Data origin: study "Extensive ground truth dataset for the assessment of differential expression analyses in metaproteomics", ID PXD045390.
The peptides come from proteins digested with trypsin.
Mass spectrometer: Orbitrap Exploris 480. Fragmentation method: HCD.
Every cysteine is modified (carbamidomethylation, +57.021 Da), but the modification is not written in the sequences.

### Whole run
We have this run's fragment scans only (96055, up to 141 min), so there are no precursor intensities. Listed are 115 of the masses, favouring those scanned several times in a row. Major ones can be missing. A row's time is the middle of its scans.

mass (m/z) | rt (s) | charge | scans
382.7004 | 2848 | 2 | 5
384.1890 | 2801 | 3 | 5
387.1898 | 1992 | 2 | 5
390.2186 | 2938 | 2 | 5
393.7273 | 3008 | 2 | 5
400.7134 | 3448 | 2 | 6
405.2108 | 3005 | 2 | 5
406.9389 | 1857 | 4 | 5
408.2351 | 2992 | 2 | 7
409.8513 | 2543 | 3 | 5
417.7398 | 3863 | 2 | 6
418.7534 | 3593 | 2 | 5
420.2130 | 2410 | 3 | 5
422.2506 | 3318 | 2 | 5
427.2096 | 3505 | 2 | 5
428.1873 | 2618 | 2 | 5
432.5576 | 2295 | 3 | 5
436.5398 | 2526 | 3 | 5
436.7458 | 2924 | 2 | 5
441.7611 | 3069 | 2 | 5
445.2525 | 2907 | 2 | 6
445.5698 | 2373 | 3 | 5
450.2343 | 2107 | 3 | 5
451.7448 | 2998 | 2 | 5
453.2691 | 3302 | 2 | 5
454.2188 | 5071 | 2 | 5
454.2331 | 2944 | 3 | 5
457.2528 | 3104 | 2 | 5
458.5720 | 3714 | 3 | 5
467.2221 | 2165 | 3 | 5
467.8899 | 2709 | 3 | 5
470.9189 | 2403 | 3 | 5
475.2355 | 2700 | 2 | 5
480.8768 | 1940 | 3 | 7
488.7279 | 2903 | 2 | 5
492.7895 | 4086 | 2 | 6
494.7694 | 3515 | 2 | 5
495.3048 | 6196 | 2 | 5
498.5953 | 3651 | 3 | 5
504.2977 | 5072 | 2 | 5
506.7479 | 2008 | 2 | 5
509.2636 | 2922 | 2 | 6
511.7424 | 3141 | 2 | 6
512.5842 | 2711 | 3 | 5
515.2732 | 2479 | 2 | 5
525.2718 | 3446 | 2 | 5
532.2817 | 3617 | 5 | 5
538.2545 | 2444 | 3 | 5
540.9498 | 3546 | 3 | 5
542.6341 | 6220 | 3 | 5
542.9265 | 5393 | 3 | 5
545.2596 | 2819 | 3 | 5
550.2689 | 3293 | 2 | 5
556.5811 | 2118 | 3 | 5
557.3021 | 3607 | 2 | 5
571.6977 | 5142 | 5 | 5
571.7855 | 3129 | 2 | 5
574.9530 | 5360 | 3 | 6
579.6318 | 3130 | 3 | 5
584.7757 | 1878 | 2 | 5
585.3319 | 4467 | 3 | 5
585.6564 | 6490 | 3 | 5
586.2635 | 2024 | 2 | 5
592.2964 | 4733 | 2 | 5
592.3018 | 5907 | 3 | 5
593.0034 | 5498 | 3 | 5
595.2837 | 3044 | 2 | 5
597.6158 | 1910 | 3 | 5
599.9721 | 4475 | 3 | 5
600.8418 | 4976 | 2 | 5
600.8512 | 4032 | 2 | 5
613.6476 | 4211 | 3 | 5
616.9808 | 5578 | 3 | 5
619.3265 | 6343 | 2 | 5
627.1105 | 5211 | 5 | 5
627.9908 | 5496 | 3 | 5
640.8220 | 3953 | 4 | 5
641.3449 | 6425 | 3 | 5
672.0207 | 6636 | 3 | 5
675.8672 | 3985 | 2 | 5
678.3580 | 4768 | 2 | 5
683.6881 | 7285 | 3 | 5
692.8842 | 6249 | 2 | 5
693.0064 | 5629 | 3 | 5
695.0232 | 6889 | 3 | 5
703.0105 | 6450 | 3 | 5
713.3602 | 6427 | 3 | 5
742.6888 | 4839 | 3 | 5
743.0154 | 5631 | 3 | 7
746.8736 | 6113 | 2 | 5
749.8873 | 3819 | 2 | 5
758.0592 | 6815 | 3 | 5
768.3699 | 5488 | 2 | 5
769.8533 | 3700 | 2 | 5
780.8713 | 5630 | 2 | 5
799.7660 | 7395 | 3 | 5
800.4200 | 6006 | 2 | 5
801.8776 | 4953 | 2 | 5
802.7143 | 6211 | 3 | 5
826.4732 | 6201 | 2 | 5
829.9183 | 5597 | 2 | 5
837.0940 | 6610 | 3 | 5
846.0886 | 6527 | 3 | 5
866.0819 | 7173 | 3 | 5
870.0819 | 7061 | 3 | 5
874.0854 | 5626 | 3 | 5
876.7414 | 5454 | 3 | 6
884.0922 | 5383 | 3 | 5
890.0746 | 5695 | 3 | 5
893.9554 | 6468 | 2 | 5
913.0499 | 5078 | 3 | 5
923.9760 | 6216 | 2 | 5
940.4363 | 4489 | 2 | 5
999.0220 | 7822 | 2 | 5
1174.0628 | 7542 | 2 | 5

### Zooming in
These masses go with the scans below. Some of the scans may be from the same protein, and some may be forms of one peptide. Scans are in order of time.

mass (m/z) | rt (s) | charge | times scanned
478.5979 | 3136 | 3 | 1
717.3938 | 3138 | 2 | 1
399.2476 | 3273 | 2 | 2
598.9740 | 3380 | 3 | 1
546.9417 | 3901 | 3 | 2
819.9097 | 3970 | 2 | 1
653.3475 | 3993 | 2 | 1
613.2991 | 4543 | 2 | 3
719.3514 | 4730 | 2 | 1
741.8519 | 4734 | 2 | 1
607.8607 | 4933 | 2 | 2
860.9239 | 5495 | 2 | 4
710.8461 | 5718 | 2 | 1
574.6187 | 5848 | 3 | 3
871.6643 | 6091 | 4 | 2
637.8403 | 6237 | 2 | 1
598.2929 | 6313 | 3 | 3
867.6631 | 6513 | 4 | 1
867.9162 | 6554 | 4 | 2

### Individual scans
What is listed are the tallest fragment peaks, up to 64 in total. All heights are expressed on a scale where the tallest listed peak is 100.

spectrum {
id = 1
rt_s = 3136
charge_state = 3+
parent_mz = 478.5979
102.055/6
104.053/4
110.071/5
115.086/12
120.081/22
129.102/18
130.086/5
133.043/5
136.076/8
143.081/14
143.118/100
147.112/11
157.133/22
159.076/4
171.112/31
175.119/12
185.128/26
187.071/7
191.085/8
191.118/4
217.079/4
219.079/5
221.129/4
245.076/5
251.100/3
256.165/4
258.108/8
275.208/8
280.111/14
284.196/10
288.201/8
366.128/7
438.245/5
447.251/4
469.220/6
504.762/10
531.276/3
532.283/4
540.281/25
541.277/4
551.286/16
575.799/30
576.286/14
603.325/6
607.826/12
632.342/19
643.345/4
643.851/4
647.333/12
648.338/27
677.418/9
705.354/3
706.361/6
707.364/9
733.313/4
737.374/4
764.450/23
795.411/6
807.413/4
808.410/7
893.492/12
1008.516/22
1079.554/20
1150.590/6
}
Sequence: GLLAADESTSTIKK, high
Fragment annotation:
147.112,y1+
275.208,y2+
677.418,y6+
764.450,y7+
893.492,y8+
447.251,y8++
1008.516,y9+
504.762,y9++
1079.554,y10+
540.281,y10++
1150.590,y11+
575.799,y11++
632.342,y12++
171.112,b2+
284.196,b3+
129.102,y1-H2O+
130.086,y1-NH3+
438.245,y8-H2O++
531.276,y10-H2O++
143.118,a2+
115.086,internal AA-CO
143.081,internal AA
157.133,internal LA-CO
159.076,internal AD-CO
185.128,internal LA
187.071,internal AD
245.076,internal DE
256.165,internal LAA
258.108,internal AAD
102.055,Imm-E

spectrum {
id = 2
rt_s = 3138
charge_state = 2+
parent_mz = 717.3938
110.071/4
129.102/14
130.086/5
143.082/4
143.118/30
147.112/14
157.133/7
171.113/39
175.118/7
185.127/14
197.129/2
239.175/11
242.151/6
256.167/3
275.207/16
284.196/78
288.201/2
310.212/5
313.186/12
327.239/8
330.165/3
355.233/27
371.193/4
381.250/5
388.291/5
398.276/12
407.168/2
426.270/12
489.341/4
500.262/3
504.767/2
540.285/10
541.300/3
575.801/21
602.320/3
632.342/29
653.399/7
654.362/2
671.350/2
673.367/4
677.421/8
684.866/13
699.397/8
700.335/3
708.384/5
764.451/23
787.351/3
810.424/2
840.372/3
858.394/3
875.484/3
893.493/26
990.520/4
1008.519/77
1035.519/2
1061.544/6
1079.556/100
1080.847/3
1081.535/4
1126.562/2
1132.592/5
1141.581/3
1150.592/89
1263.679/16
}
Same neutral mass as scan 1, at another charge and at about the same time. Shared peaks include that scan's y8+, y9+, y9++, y10+, y10++, y11+, y11++ and y12++.
Sequence: GLLAADESTSTIKK, high
Fragment annotation:
147.112,y1+
275.207,y2+
388.291,y3+
489.341,y4+
677.421,y6+
764.451,y7+
893.493,y8+
1008.519,y9+
504.767,y9++
1079.556,y10+
540.285,y10++
1150.592,y11+
575.801,y11++
1263.679,y12+
632.342,y12++
171.113,b2+
284.196,b3+
355.233,b4+
426.270,b5+
541.300,b6+
129.102,y1-H2O+
130.086,y1-NH3+
875.484,y8-H2O+
1061.544,y10-H2O+
1132.592,y11-H2O+
1141.581,b12-H2O+
143.118,a2+
327.239,a4+
398.276,a5+
708.384,p-H2O++
143.082,internal AA
157.133,internal LA-CO
185.127,internal LA
256.167,internal LAA
371.193,internal LAAD

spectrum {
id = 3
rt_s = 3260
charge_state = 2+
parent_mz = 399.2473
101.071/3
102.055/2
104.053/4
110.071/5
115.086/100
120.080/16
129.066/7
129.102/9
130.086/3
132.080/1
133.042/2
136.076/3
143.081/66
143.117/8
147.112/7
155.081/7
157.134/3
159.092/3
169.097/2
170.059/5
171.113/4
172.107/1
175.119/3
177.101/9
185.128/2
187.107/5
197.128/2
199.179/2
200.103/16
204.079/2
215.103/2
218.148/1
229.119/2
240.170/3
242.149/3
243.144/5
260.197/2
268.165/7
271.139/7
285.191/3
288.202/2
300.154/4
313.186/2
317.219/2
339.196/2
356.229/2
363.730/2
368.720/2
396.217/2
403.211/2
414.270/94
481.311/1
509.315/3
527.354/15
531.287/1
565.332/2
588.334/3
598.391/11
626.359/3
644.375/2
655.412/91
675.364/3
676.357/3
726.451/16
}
Sequence: AAGAIPGIK, high
Fragment annotation:
147.112,y1+
260.197,y2+
317.219,y3+
414.270,y4+
527.354,y5+
598.391,y6+
655.412,y7+
726.451,y8+
363.730,y8++
143.081,b2+
200.103,b3+
271.139,b4+
129.102,y1-H2O+
130.086,y1-NH3+
115.086,a2+
172.107,a3+
243.144,a4+
101.071,internal AG-CO
129.066,internal AG
143.117,internal GI-CO
155.081,internal PG
157.134,internal AI-CO
171.113,internal GI
185.128,internal AI
242.149,internal GAI
268.165,internal IPG
313.186,internal AGAI

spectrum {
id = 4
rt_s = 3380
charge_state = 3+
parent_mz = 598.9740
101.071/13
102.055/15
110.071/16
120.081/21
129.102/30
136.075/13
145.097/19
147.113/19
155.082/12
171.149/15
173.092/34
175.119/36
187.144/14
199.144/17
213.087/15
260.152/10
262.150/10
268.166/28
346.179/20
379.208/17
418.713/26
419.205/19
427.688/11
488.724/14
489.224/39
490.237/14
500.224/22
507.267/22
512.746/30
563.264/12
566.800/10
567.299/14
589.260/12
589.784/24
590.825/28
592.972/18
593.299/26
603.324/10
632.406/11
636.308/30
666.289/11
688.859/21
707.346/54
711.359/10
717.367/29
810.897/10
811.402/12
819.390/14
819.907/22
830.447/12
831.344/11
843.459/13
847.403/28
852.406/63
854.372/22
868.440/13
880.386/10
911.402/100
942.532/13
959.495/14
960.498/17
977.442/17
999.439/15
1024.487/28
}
Sequence: RFDAINLESTETSRR, high
Fragment annotation:
175.119,y1+
260.152,y4++
418.713,y7++
688.859,y12++
819.907,y14++
419.205,b3+
490.237,b4+
603.324,b5+
717.367,b6+
830.447,b7+
959.495,b8+
810.897,b14++
819.390,y7-NH3+
811.402,y14-NH3++
592.972,p-H2O+++
593.299,p-NH3+++
102.055,Imm-E
120.081,Imm-F
960.498,b8+ isotope
Likely also present: VVM[+15.9949]PYTASDAK/2 at m/z 599.29, with y1+ 147.113, b2+ 199.144, b3+ 346.179, b6+ 707.346, y8+ 852.406, y9+ 999.439

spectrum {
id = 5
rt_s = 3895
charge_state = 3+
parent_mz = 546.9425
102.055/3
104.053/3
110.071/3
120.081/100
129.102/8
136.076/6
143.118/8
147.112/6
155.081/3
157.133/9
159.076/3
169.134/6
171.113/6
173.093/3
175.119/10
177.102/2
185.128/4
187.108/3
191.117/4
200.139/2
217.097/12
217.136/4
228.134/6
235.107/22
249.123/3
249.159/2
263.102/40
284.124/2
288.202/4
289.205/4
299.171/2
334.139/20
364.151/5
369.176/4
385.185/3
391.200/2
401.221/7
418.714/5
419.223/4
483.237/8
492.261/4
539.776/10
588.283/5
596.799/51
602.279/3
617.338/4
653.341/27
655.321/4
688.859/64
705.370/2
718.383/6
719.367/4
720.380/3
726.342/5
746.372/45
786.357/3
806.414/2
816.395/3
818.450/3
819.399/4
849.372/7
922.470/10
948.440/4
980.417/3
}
Compared with scan 4, the neutral mass is about 156.09 Da lighter. The peaks in common include that scan's y1+, y7++ and y12++. Moved by the same mass: that scan's b3+ to 263.102 (b2+ here), b4+ to 334.139 (b3+ here).
Sequence: FDAINLESTETSRR, high
Fragment annotation:
175.119,y1+
418.714,y7++
483.237,y8++
539.776,y9++
596.799,y10++
653.341,y11++
688.859,y12++
746.372,y13++
263.102,b2+
334.139,b3+
401.221,y3-NH3+
819.399,y7-NH3+
948.440,y8-NH3+
588.283,y10-NH3++
235.107,a2+
157.133,internal AI-CO
185.128,internal AI
200.139,internal IN-CO
228.134,internal IN
299.171,internal AIN
102.055,Imm-E
120.081,Imm-F

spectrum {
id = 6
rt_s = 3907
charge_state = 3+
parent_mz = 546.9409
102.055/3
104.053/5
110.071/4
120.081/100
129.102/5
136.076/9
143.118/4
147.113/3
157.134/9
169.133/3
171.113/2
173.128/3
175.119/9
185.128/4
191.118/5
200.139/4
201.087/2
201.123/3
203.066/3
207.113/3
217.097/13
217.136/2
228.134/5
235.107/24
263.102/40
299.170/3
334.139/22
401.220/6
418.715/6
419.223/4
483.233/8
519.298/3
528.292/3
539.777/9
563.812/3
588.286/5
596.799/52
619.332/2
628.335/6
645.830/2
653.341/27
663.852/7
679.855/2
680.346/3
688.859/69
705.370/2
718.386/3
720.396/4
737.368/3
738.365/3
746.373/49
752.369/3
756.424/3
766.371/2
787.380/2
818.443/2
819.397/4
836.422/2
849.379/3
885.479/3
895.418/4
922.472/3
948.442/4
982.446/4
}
The same precursor as scan 5 and at about the same time. The peaks in common include scan 5's y1+, y7++, y8++, y9++, y10++, y11++, y12++ and y13++.
Sequence: FDAINLESTETSRR, high
Fragment annotation:
175.119,y1+
519.298,y4+
836.422,y7+
418.715,y7++
483.233,y8++
539.777,y9++
596.799,y10++
653.341,y11++
688.859,y12++
746.373,y13++
263.102,b2+
334.139,b3+
819.397,y7-NH3+
948.442,y8-NH3+
588.286,y10-NH3++
679.855,y12-H2O++
680.346,y12-NH3++
737.368,y13-H2O++
235.107,a2+
157.134,internal AI-CO
185.128,internal AI
200.139,internal IN-CO
228.134,internal IN
299.170,internal AIN
102.055,Imm-E
120.081,Imm-F

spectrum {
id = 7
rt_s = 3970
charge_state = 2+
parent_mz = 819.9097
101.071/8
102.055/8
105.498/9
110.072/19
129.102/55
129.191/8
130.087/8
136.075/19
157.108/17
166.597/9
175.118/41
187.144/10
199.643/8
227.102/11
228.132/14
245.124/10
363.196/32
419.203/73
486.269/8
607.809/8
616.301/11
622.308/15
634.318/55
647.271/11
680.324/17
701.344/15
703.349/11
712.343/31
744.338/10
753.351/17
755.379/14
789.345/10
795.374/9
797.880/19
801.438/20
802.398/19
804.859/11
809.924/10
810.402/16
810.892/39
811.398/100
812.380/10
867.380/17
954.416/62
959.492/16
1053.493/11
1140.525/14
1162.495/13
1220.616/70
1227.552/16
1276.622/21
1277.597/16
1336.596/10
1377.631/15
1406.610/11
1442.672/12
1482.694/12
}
Compared with scan 4, this peptide measures about 156.10 Da lighter. Recurring here: that scan's b3+, b8+ and y1+.
Sequence: RFDAINLESTETSR, fairly high
Fragment annotation:
175.118,y1+
363.196,y3+
680.324,y6+
1220.616,y11+
1482.694,y13+
419.203,b3+
959.492,b8+
1276.622,b11+
157.108,y1-H2O+
245.124,y2-NH3+
810.892,p-H2O++
811.398,p-NH3++
102.055,Imm-E

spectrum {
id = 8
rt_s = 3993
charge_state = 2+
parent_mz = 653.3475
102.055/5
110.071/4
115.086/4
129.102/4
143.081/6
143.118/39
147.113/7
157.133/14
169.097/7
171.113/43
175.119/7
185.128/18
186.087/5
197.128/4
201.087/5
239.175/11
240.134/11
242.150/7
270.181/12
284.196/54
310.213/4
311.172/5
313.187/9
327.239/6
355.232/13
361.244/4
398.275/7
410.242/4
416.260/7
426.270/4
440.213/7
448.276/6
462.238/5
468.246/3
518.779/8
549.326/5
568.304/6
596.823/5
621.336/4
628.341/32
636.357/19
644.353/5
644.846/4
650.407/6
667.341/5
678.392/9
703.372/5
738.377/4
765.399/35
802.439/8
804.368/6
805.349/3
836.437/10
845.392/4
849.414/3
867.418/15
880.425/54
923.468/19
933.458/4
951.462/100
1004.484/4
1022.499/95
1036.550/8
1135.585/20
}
Compared with scan 1, this peptide measures about 128.09 Da lighter. Recurring here: that scan's b2+, b3+ and y1+. Moved by the same mass: that scan's y6+ to 549.326 (y5+ here), y7+ to 636.357 (y6+ here), y8+ to 765.399 (y7+ here), y9+ to 880.425 (y8+ here), y10+ to 951.462 (y9+ here).
Sequence: GLLAADESTSTIK, high
Fragment annotation:
147.113,y1+
361.244,y3+
448.276,y4+
549.326,y5+
636.357,y6+
765.399,y7+
880.425,y8+
951.462,y9+
1022.499,y10+
1135.585,y11+
171.113,b2+
284.196,b3+
355.232,b4+
426.270,b5+
129.102,y1-H2O+
933.458,y9-H2O+
1004.484,y10-H2O+
143.118,a2+
327.239,a4+
398.275,a5+
115.086,internal AA-CO
143.081,internal AA
157.133,internal LA-CO
185.128,internal LA
102.055,Imm-E

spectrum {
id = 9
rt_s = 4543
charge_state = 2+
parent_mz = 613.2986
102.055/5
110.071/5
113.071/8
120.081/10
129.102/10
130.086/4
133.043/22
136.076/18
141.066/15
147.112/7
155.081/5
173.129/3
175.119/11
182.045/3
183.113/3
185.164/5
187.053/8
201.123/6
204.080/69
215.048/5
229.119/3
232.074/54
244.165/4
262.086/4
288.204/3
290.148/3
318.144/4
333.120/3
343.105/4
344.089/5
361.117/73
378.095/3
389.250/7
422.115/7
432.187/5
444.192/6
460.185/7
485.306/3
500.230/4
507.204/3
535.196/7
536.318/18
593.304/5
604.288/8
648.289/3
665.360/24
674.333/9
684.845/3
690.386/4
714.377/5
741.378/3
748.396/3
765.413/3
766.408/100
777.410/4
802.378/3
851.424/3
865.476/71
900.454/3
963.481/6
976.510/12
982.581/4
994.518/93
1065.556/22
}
Sequence: CAEVTEFTLR, high
Fragment annotation:
175.119,y1+
288.204,y2+
389.250,y3+
536.318,y4+
665.360,y5+
766.408,y6+
865.476,y7+
994.518,y8+
1065.556,y9+
232.074,b2+
361.117,b3+
460.185,b4+
748.396,y6-H2O+
976.510,y8-H2O+
343.105,b3-H2O+
133.043,a1+
204.080,a2+
333.120,a3+
432.187,a4+
604.288,p-H2O++
173.129,internal VT-CO
183.113,internal VT-H2O
201.123,internal VT
229.119,internal EV
102.055,Imm-E
120.081,Imm-F

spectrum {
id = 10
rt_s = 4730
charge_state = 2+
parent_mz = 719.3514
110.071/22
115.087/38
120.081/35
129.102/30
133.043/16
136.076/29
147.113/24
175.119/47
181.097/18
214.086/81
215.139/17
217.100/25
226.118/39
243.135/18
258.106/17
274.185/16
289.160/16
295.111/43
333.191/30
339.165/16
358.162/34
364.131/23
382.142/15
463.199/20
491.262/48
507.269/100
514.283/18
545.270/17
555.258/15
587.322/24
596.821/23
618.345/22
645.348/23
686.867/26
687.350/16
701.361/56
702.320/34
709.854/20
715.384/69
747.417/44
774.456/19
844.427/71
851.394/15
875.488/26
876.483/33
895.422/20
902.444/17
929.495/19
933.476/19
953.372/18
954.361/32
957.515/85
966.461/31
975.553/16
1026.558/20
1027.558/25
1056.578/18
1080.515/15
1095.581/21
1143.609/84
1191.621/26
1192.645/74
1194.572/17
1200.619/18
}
Sequence: LEDIAMQM[+15.9949]VTGGR isolated at M+1, very low or LEDIAM[+15.9949]QMVTGGR isolated at M+1, very low
Fragment annotation under the best match:
175.119,y1+
289.160,y3+
895.422,y8+
966.461,y9+
1194.572,y11+
243.135,b2+
358.162,b3+
215.139,a2+
709.854,p-H2O++

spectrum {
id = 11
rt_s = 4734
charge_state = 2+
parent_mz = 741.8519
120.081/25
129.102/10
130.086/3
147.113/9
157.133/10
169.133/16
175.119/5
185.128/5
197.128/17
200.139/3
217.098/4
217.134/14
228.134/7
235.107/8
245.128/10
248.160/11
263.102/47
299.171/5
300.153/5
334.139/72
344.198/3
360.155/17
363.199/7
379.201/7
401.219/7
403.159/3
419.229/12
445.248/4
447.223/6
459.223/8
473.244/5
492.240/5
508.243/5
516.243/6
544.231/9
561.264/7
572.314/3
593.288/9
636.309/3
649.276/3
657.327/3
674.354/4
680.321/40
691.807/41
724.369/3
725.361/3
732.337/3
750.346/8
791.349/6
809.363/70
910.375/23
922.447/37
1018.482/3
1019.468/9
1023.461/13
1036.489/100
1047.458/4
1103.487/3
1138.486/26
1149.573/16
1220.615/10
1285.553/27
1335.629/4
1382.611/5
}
Against scan 6, the neutral mass is about 156.11 Da lighter. Recurring here: scan 6's b2+, b3+ and y1+. Moved by the same mass: scan 6's y7+ to 680.321 (y6+ here).
Sequence: FDAINLESTETSR, fairly high
Fragment annotation:
175.119,y1+
363.199,y3+
492.240,y4+
593.288,y5+
680.321,y6+
809.363,y7+
922.447,y8+
1036.489,y9+
1149.573,y10+
1220.615,y11+
1335.629,y12+
263.102,b2+
334.139,b3+
447.223,b4+
561.264,b5+
674.354,b6+
245.128,y2-NH3+
791.349,y7-H2O+
1018.482,y9-H2O+
1019.468,y9-NH3+
657.327,b6-NH3+
1103.487,b10-NH3+
235.107,a2+
419.229,a4+
157.133,internal AI-CO
185.128,internal AI
200.139,internal IN-CO
228.134,internal IN
299.171,internal AIN
300.153,internal DAI
120.081,Imm-F
Likely also present: VPFDICNQEMTK/2 at m/z 741.34, with y1+ 147.113, b2+ 197.128, y2+ 248.160, b3+ 344.198, y3+ 379.201, b4+ 459.223, y4+ 508.243, b6+ 732.337, y6+ 750.346, y7+ 910.375, y8+ 1023.461, y9+ 1138.486, y10+ 1285.553, y11+ 1382.611

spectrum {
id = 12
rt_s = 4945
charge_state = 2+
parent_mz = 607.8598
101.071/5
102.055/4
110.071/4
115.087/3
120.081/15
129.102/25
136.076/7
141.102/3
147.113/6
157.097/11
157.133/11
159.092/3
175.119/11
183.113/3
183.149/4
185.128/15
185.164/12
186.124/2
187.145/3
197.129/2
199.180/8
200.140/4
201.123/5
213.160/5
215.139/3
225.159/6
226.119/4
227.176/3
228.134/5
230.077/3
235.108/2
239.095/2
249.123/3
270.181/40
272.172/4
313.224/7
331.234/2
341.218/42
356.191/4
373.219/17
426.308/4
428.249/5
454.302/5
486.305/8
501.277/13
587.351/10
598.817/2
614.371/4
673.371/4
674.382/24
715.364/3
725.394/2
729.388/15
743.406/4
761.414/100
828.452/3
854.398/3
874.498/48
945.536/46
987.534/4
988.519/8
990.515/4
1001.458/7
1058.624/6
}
Sequence: GVIAISSTLPTR, high
Fragment annotation:
175.119,y1+
373.219,y3+
486.305,y4+
587.351,y5+
674.382,y6+
761.414,y7+
874.498,y8+
945.536,y9+
1058.624,y10+
157.097,b2+
270.181,b3+
341.218,b4+
454.302,b5+
356.191,y3-NH3+
743.406,y7-H2O+
129.102,a2+
313.224,a4+
426.308,a5+
157.133,internal IA-CO
183.113,internal IS-H2O
185.128,internal IA
185.164,internal VI-CO
187.145,internal TL-CO
197.129,internal TL-H2O
201.123,internal IS
213.160,internal VI
215.139,internal TL

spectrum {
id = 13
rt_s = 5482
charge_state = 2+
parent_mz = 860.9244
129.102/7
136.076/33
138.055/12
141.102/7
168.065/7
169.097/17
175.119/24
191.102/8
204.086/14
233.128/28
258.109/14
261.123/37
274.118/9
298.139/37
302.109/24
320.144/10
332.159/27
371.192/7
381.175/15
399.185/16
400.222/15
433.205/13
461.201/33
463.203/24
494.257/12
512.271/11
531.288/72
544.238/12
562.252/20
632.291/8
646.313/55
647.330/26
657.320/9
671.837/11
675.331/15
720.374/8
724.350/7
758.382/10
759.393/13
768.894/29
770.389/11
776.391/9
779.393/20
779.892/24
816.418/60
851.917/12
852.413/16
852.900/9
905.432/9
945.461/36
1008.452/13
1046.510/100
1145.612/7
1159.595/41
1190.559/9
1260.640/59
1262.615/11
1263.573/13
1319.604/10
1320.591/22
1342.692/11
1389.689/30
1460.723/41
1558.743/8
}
Sequence: YPAETITEGLDGLGER, high
Fragment annotation:
175.119,y1+
531.288,y5+
646.313,y6+
759.393,y7+
816.418,y8+
945.461,y9+
1046.510,y10+
1159.595,y11+
1260.640,y12+
1389.689,y13+
1460.723,y14+
779.393,y15++
261.123,b2+
332.159,b3+
461.201,b4+
562.252,b5+
675.331,b6+
776.391,b7+
905.432,b8+
1190.559,b11+
770.389,y15-H2O++
544.238,b5-H2O+
657.320,b6-H2O+
758.382,b7-H2O+
233.128,a2+
433.205,a4+
851.917,p-H2O++
852.413,p-NH3++
141.102,internal PA-CO
169.097,internal PA
298.139,internal PAE
399.185,internal PAET
512.271,internal PAETI
136.076,Imm-Y
779.892,y15++ isotope

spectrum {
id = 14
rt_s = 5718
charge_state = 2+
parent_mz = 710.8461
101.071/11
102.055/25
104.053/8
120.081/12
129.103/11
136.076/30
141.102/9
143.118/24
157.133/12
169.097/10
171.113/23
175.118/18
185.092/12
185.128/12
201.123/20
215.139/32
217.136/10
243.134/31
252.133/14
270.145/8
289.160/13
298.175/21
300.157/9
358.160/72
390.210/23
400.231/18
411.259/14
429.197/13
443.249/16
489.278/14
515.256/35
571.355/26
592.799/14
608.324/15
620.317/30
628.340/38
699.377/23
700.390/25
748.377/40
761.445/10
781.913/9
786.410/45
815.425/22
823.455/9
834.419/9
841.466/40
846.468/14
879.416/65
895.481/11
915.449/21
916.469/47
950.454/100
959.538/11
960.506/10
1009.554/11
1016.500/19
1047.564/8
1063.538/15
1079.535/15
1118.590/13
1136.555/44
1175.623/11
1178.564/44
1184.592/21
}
Sequence: LEDIAMQMVTGGR, high
Fragment annotation:
175.118,y1+
289.160,y3+
390.210,y4+
489.278,y5+
620.317,y6+
748.377,y7+
879.416,y8+
950.454,y9+
1063.538,y10+
1178.564,y11+
243.134,b2+
358.160,b3+
215.139,a2+
300.157,internal DIA
429.197,internal EDIA
101.071,Imm-Q
102.055,Imm-E
104.053,Imm-M

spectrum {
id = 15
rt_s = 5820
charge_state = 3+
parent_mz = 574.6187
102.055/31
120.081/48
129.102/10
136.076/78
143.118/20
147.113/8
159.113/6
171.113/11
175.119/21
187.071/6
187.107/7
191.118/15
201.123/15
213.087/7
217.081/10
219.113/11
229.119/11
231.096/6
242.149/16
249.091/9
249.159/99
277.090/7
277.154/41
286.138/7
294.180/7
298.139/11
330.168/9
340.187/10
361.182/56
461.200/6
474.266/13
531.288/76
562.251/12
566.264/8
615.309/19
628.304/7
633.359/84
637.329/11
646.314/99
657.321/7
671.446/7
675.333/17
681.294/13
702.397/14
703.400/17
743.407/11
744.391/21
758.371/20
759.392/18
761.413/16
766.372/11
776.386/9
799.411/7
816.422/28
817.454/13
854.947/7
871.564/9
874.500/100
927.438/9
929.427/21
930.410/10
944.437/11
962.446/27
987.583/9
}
Sequence: YPAETITEGLDGLGER isolated at M+1, high
Fragment annotation:
175.119,y1+
361.182,y3+
474.266,y4+
531.288,y5+
646.314,y6+
759.392,y7+
816.422,y8+
461.200,b4+
562.251,b5+
675.333,b6+
776.386,b7+
962.446,b9+
628.304,y6-H2O+
657.321,b6-H2O+
758.371,b7-H2O+
944.437,b9-H2O+
286.138,internal GLD
298.139,internal PAE
102.055,Imm-E
136.076,Imm-Y

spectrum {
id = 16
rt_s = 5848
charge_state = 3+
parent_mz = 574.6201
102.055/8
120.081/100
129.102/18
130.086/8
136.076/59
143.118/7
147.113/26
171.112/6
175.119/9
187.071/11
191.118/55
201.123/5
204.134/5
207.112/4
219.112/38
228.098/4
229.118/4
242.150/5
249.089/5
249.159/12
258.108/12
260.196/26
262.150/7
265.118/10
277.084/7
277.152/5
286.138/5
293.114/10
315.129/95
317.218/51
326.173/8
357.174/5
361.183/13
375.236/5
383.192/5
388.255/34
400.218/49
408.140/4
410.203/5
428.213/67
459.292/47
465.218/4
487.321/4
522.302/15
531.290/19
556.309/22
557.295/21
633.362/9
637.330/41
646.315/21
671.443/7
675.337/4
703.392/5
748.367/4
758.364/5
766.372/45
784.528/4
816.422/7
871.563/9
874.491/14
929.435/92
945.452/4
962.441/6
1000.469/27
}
Sequence: YPAETITEGLDGLGER isolated at M+1, fairly high
Fragment annotation:
175.119,y1+
361.183,y3+
531.290,y5+
646.315,y6+
816.422,y8+
675.337,b6+
962.441,b9+
758.364,b7-H2O+
102.055,Imm-E
136.076,Imm-Y

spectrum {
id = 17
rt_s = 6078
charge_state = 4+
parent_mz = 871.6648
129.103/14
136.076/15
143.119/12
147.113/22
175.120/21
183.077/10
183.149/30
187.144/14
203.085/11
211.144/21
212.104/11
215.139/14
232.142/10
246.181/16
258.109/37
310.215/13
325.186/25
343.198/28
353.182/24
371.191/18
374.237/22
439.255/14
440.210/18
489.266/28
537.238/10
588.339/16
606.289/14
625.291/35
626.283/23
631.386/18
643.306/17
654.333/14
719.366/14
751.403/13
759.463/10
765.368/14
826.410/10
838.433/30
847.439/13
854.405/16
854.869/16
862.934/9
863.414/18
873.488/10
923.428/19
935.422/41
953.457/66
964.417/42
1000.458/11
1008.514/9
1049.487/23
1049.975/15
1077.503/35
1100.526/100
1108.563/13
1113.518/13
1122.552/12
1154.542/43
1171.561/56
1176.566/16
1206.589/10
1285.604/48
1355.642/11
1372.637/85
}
Sequence: YAALCQEAGIVPIVEPECLM[+15.9949]DGKPGDHNIDR, fairly high
Fragment annotation:
175.120,y1+
654.333,y5+
923.428,y8+
1108.563,y10+
935.422,y16++
1049.487,y18++
1154.542,y20++
964.417,b9+
1077.503,b10+
1176.566,b11+
136.076,Imm-Y

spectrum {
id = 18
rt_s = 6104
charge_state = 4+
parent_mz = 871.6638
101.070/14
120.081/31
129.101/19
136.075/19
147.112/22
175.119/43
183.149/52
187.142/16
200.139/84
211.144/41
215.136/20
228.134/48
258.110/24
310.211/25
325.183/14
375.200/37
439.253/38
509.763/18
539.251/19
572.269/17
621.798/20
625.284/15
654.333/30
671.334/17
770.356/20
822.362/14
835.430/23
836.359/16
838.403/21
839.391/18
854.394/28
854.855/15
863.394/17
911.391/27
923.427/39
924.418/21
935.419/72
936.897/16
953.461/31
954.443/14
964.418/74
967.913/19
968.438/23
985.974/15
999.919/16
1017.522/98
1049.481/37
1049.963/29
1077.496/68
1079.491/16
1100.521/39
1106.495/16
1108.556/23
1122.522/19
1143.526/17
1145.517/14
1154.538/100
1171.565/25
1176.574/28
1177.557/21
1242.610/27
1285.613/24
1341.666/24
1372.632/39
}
Same precursor as scan 17 and at about the same time. The peaks in common include scan 17's b11+, y1+, y5+, y8+, y10+, y16++, y18++ and y20++.
Sequence: YAALCQEAGIVPIVEPECLM[+15.9949]DGKPGDHNIDR, fairly high
Fragment annotation:
175.119,y1+
654.333,y5+
923.427,y8+
1108.556,y10+
822.362,y14++
935.419,y16++
999.919,y17++
1049.481,y18++
1154.538,y20++
836.359,b7+
964.418,b9+
1077.496,b10+
1176.574,b11+
1145.517,y20-H2O++
258.110,internal EAG
310.211,internal IVP
439.253,internal PIVE
101.070,Imm-Q
136.075,Imm-Y

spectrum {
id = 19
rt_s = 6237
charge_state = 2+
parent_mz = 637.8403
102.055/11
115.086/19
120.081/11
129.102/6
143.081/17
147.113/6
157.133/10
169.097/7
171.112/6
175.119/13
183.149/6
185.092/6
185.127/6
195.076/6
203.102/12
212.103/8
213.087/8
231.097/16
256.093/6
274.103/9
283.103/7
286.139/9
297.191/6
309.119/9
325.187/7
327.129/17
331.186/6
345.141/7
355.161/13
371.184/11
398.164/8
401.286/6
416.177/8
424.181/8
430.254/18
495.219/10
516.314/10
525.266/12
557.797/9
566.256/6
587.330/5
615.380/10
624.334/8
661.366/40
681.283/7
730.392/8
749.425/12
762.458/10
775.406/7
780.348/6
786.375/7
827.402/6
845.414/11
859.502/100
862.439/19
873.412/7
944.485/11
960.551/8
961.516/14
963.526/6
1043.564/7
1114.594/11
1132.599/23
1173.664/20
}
Sequence: AADGTPFVDIIR, high
Fragment annotation:
175.119,y1+
401.286,y3+
516.314,y4+
615.380,y5+
859.502,y7+
430.254,y7++
960.551,y8+
1132.599,y10+
143.081,b2+
416.177,b5+
1114.594,y10-H2O+
557.797,y10-H2O++
398.164,b5-H2O+
495.219,b6-H2O+
115.086,a2+
256.093,internal DGT-H2O
274.103,internal DGT
345.141,internal ADGT
120.081,Imm-F

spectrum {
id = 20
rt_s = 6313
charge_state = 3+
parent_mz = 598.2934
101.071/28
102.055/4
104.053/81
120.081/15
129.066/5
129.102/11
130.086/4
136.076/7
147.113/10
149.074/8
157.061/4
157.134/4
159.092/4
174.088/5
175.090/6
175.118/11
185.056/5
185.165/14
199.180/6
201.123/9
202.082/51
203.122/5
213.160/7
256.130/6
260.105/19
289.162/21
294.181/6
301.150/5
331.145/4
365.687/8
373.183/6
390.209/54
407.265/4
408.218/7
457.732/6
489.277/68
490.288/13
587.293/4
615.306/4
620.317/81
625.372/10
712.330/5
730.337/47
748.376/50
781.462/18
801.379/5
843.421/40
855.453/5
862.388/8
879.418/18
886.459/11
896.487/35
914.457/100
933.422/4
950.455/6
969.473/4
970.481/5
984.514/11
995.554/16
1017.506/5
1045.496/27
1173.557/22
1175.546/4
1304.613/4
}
Compared with scan 14, the neutral mass is about 372.18 Da heavier. Recurring here: scan 14's y1+, y3+, y4+, y5+, y6+, y7+, y8+ and y9+. Moved by the same mass: scan 14's b2+ to 615.306 (b5+ here), b3+ to 730.337 (b6+ here).
Sequence: SERLEDIAMQMVTGGR, high
Fragment annotation:
175.118,y1+
289.162,y3+
390.209,y4+
489.277,y5+
620.317,y6+
748.376,y7+
879.418,y8+
950.455,y9+
373.183,b3+
615.306,b5+
730.337,b6+
843.421,b7+
914.457,b8+
457.732,b8++
1045.496,b9+
1173.557,b10+
365.687,y7-H2O++
862.388,y8-NH3+
933.422,y9-NH3+
712.330,b6-H2O+
886.459,a8+
1017.506,a9+
201.123,internal VT
260.105,internal MQ
331.145,internal AMQ
101.071,Imm-Q
102.055,Imm-E
104.053,Imm-M
Likely also present: SNVDGVAFLFK/2 at m/z 598.82, with y1+ 147.113, b2+ 202.082, y2+ 294.181, b3+ 301.150, y3+ 407.265, y5+ 625.372, y7+ 781.462, y8+ 896.487, y9+ 995.554

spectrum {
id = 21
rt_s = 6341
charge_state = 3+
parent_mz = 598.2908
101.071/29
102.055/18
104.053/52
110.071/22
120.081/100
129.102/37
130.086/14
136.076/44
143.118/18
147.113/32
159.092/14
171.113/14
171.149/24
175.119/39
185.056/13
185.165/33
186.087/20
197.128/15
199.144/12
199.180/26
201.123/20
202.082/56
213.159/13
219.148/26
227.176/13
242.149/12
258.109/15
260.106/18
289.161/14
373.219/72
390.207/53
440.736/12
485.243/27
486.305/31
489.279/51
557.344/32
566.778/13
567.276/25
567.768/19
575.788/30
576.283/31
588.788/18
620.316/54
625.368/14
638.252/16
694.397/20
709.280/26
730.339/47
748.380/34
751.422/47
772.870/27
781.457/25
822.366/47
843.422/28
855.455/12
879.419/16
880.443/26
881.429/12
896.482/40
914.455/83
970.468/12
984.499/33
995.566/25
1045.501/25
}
The same precursor as scan 20 and at about the same time. Shared peaks include scan 20's b9+, y1+, y3+, y4+, y5+, y6+, y7+ and y8+.
Sequence: SERLEDIAMQMVTGGR, high
Fragment annotation:
175.119,y1+
289.161,y3+
390.207,y4+
489.279,y5+
620.316,y6+
748.380,y7+
879.419,y8+
730.339,b6+
843.422,b7+
914.455,b8+
1045.501,b9+
772.870,b14-NH3++
101.071,Imm-Q
102.055,Imm-E
104.053,Imm-M

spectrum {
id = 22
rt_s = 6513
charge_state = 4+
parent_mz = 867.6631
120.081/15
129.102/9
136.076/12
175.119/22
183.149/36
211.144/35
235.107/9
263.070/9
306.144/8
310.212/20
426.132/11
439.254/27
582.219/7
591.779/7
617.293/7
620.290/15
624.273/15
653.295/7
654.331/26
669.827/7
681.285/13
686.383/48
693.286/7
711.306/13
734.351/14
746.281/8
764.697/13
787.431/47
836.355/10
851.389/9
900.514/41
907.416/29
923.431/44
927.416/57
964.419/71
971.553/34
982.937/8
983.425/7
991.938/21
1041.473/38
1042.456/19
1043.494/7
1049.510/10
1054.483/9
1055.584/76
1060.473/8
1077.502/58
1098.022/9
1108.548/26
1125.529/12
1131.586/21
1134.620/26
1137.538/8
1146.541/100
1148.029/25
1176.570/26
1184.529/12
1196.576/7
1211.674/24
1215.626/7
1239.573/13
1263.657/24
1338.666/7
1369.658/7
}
Relative to scan 18, the neutral mass is about 16.00 Da lighter. Shared peaks include scan 18's b7+, b9+, b10+, b11+, y1+, y5+, y8+ and y10+. Moved by the same mass, divided by the ion's charge: that scan's y16++ to 927.416, y17++ to 991.938, y18++ to 1041.473, y20++ to 1146.541.
Sequence: YAALCQEAGIVPIVEPECLMDGKPGDHNIDR, high
Fragment annotation:
175.119,y1+
654.331,y5+
923.431,y8+
1108.548,y10+
734.351,y13++
927.416,y16++
991.938,y17++
1041.473,y18++
1098.022,y19++
1146.541,y20++
764.697,y20+++
235.107,b2+
306.144,b3+
836.355,b7+
964.419,b9+
1077.502,b10+
1176.570,b11+
982.937,y17-H2O++
983.425,y17-NH3++
1137.538,y20-H2O++
1060.473,b10-NH3+
1049.510,a10+
183.149,internal PI-CO
211.144,internal PI
310.212,internal IVP
439.254,internal PIVE
746.281,internal PECLMD
136.076,Imm-Y
Likely also present: NHDTGVSPVFAGGVEYAITPEIATR/3 at m/z 867.77, with b6+ 624.273, y6+ 686.383, b7+ 711.306, y7+ 787.431, y8+ 900.514, y9+ 971.553, b11+ 1125.529, y10+ 1134.620, b13+ 1239.573, y11+ 1263.657

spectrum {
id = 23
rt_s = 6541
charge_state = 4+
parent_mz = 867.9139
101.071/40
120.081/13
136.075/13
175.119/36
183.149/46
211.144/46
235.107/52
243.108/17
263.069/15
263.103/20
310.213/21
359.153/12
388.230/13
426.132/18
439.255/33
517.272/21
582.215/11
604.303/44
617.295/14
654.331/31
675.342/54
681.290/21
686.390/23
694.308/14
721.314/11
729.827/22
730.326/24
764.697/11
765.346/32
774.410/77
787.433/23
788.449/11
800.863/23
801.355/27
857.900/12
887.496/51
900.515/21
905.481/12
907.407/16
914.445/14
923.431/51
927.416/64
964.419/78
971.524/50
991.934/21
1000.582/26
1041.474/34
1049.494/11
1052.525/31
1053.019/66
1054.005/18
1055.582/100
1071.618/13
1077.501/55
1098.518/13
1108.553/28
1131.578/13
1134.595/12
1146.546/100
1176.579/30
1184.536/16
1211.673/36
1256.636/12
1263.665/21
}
Sequence: YAALCQEAGIVPIVEPECLMDGKPGDHNIDR isolated at M+1, fairly high
Fragment annotation:
175.119,y1+
517.272,y4+
654.331,y5+
923.431,y8+
1108.553,y10+
927.416,y16++
991.934,y17++
1041.474,y18++
1146.546,y20++
764.697,y20+++
235.107,b2+
907.407,b8+
964.419,b9+
1077.501,b10+
1176.579,b11+
1098.518,b30+++
310.213,internal IVP
439.255,internal PIVE
101.071,Imm-Q
136.075,Imm-Y

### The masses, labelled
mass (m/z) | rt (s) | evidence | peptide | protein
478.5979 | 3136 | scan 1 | GLLAADESTSTIKK | Fructose-bisphosphate aldolase (A0A8G2IRW9)
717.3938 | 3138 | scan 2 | GLLAADESTSTIKK | Fructose-bisphosphate aldolase (A0A8G2IRW9)
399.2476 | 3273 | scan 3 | AAGAIPGIK | Fructose-bisphosphate aldolase (A0A8G2IRW9)
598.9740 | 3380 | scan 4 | RFDAINLESTETSRR | Fructose-bisphosphate aldolase (A0A8G2IRW9)
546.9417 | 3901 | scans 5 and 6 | FDAINLESTETSRR | Fructose-bisphosphate aldolase (A0A8G2IRW9)
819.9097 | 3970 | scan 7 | RFDAINLESTETSR | Fructose-bisphosphate aldolase (A0A8G2IRW9)
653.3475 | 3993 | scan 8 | GLLAADESTSTIK | Fructose-bisphosphate aldolase (A0A8G2IRW9)
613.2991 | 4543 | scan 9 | CAEVTEFTLR | Fructose-bisphosphate aldolase (A0A8G2IRW9)
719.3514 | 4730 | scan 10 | LEDIAMQM[+15.9949]VTGGR isolated at M+1 (only a guess) | Fructose-bisphosphate aldolase (A0A8G2IRW9), if the peptide is right
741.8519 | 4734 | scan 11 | FDAINLESTETSR | Fructose-bisphosphate aldolase (A0A8G2IRW9)
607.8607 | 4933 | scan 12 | GVIAISSTLPTR | Fructose-bisphosphate aldolase (A0A8G2IRW9)
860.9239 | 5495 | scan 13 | YPAETITEGLDGLGER | Fructose-bisphosphate aldolase (A0A8G2IRW9)
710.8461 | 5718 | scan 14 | LEDIAMQMVTGGR | Fructose-bisphosphate aldolase (A0A8G2IRW9)
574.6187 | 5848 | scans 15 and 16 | YPAETITEGLDGLGER isolated at M+1 | Fructose-bisphosphate aldolase (A0A8G2IRW9)
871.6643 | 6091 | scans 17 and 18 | YAALCQEAGIVPIVEPECLM[+15.9949]DGKPGDHNIDR | a variant or close relative of Fructose-bisphosphate aldolase (A0A8G2IRW9)
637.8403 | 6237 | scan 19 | AADGTPFVDIIR | Fructose-bisphosphate aldolase (A0A8G2IRW9)
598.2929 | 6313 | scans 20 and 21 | SERLEDIAMQMVTGGR | Fructose-bisphosphate aldolase (A0A8G2IRW9)
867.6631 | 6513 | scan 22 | YAALCQEAGIVPIVEPECLMDGKPGDHNIDR | a variant or close relative of Fructose-bisphosphate aldolase (A0A8G2IRW9)
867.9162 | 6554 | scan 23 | YAALCQEAGIVPIVEPECLMDGKPGDHNIDR isolated at M+1 | a variant or close relative of Fructose-bisphosphate aldolase (A0A8G2IRW9)

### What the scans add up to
- Scans 1, 2, 3, 4, 5, 6, 7, 8, 9, 11, 12, 13, 14, 15, 16, 17, 18, 19, 20, 21, 22 and 23: 14 peptides of Fructose-bisphosphate aldolase (E0H31_32060, A0A8G2IRW9, Rhizobium leguminosarum) or of its close relatives. Scan 10 may belong here too.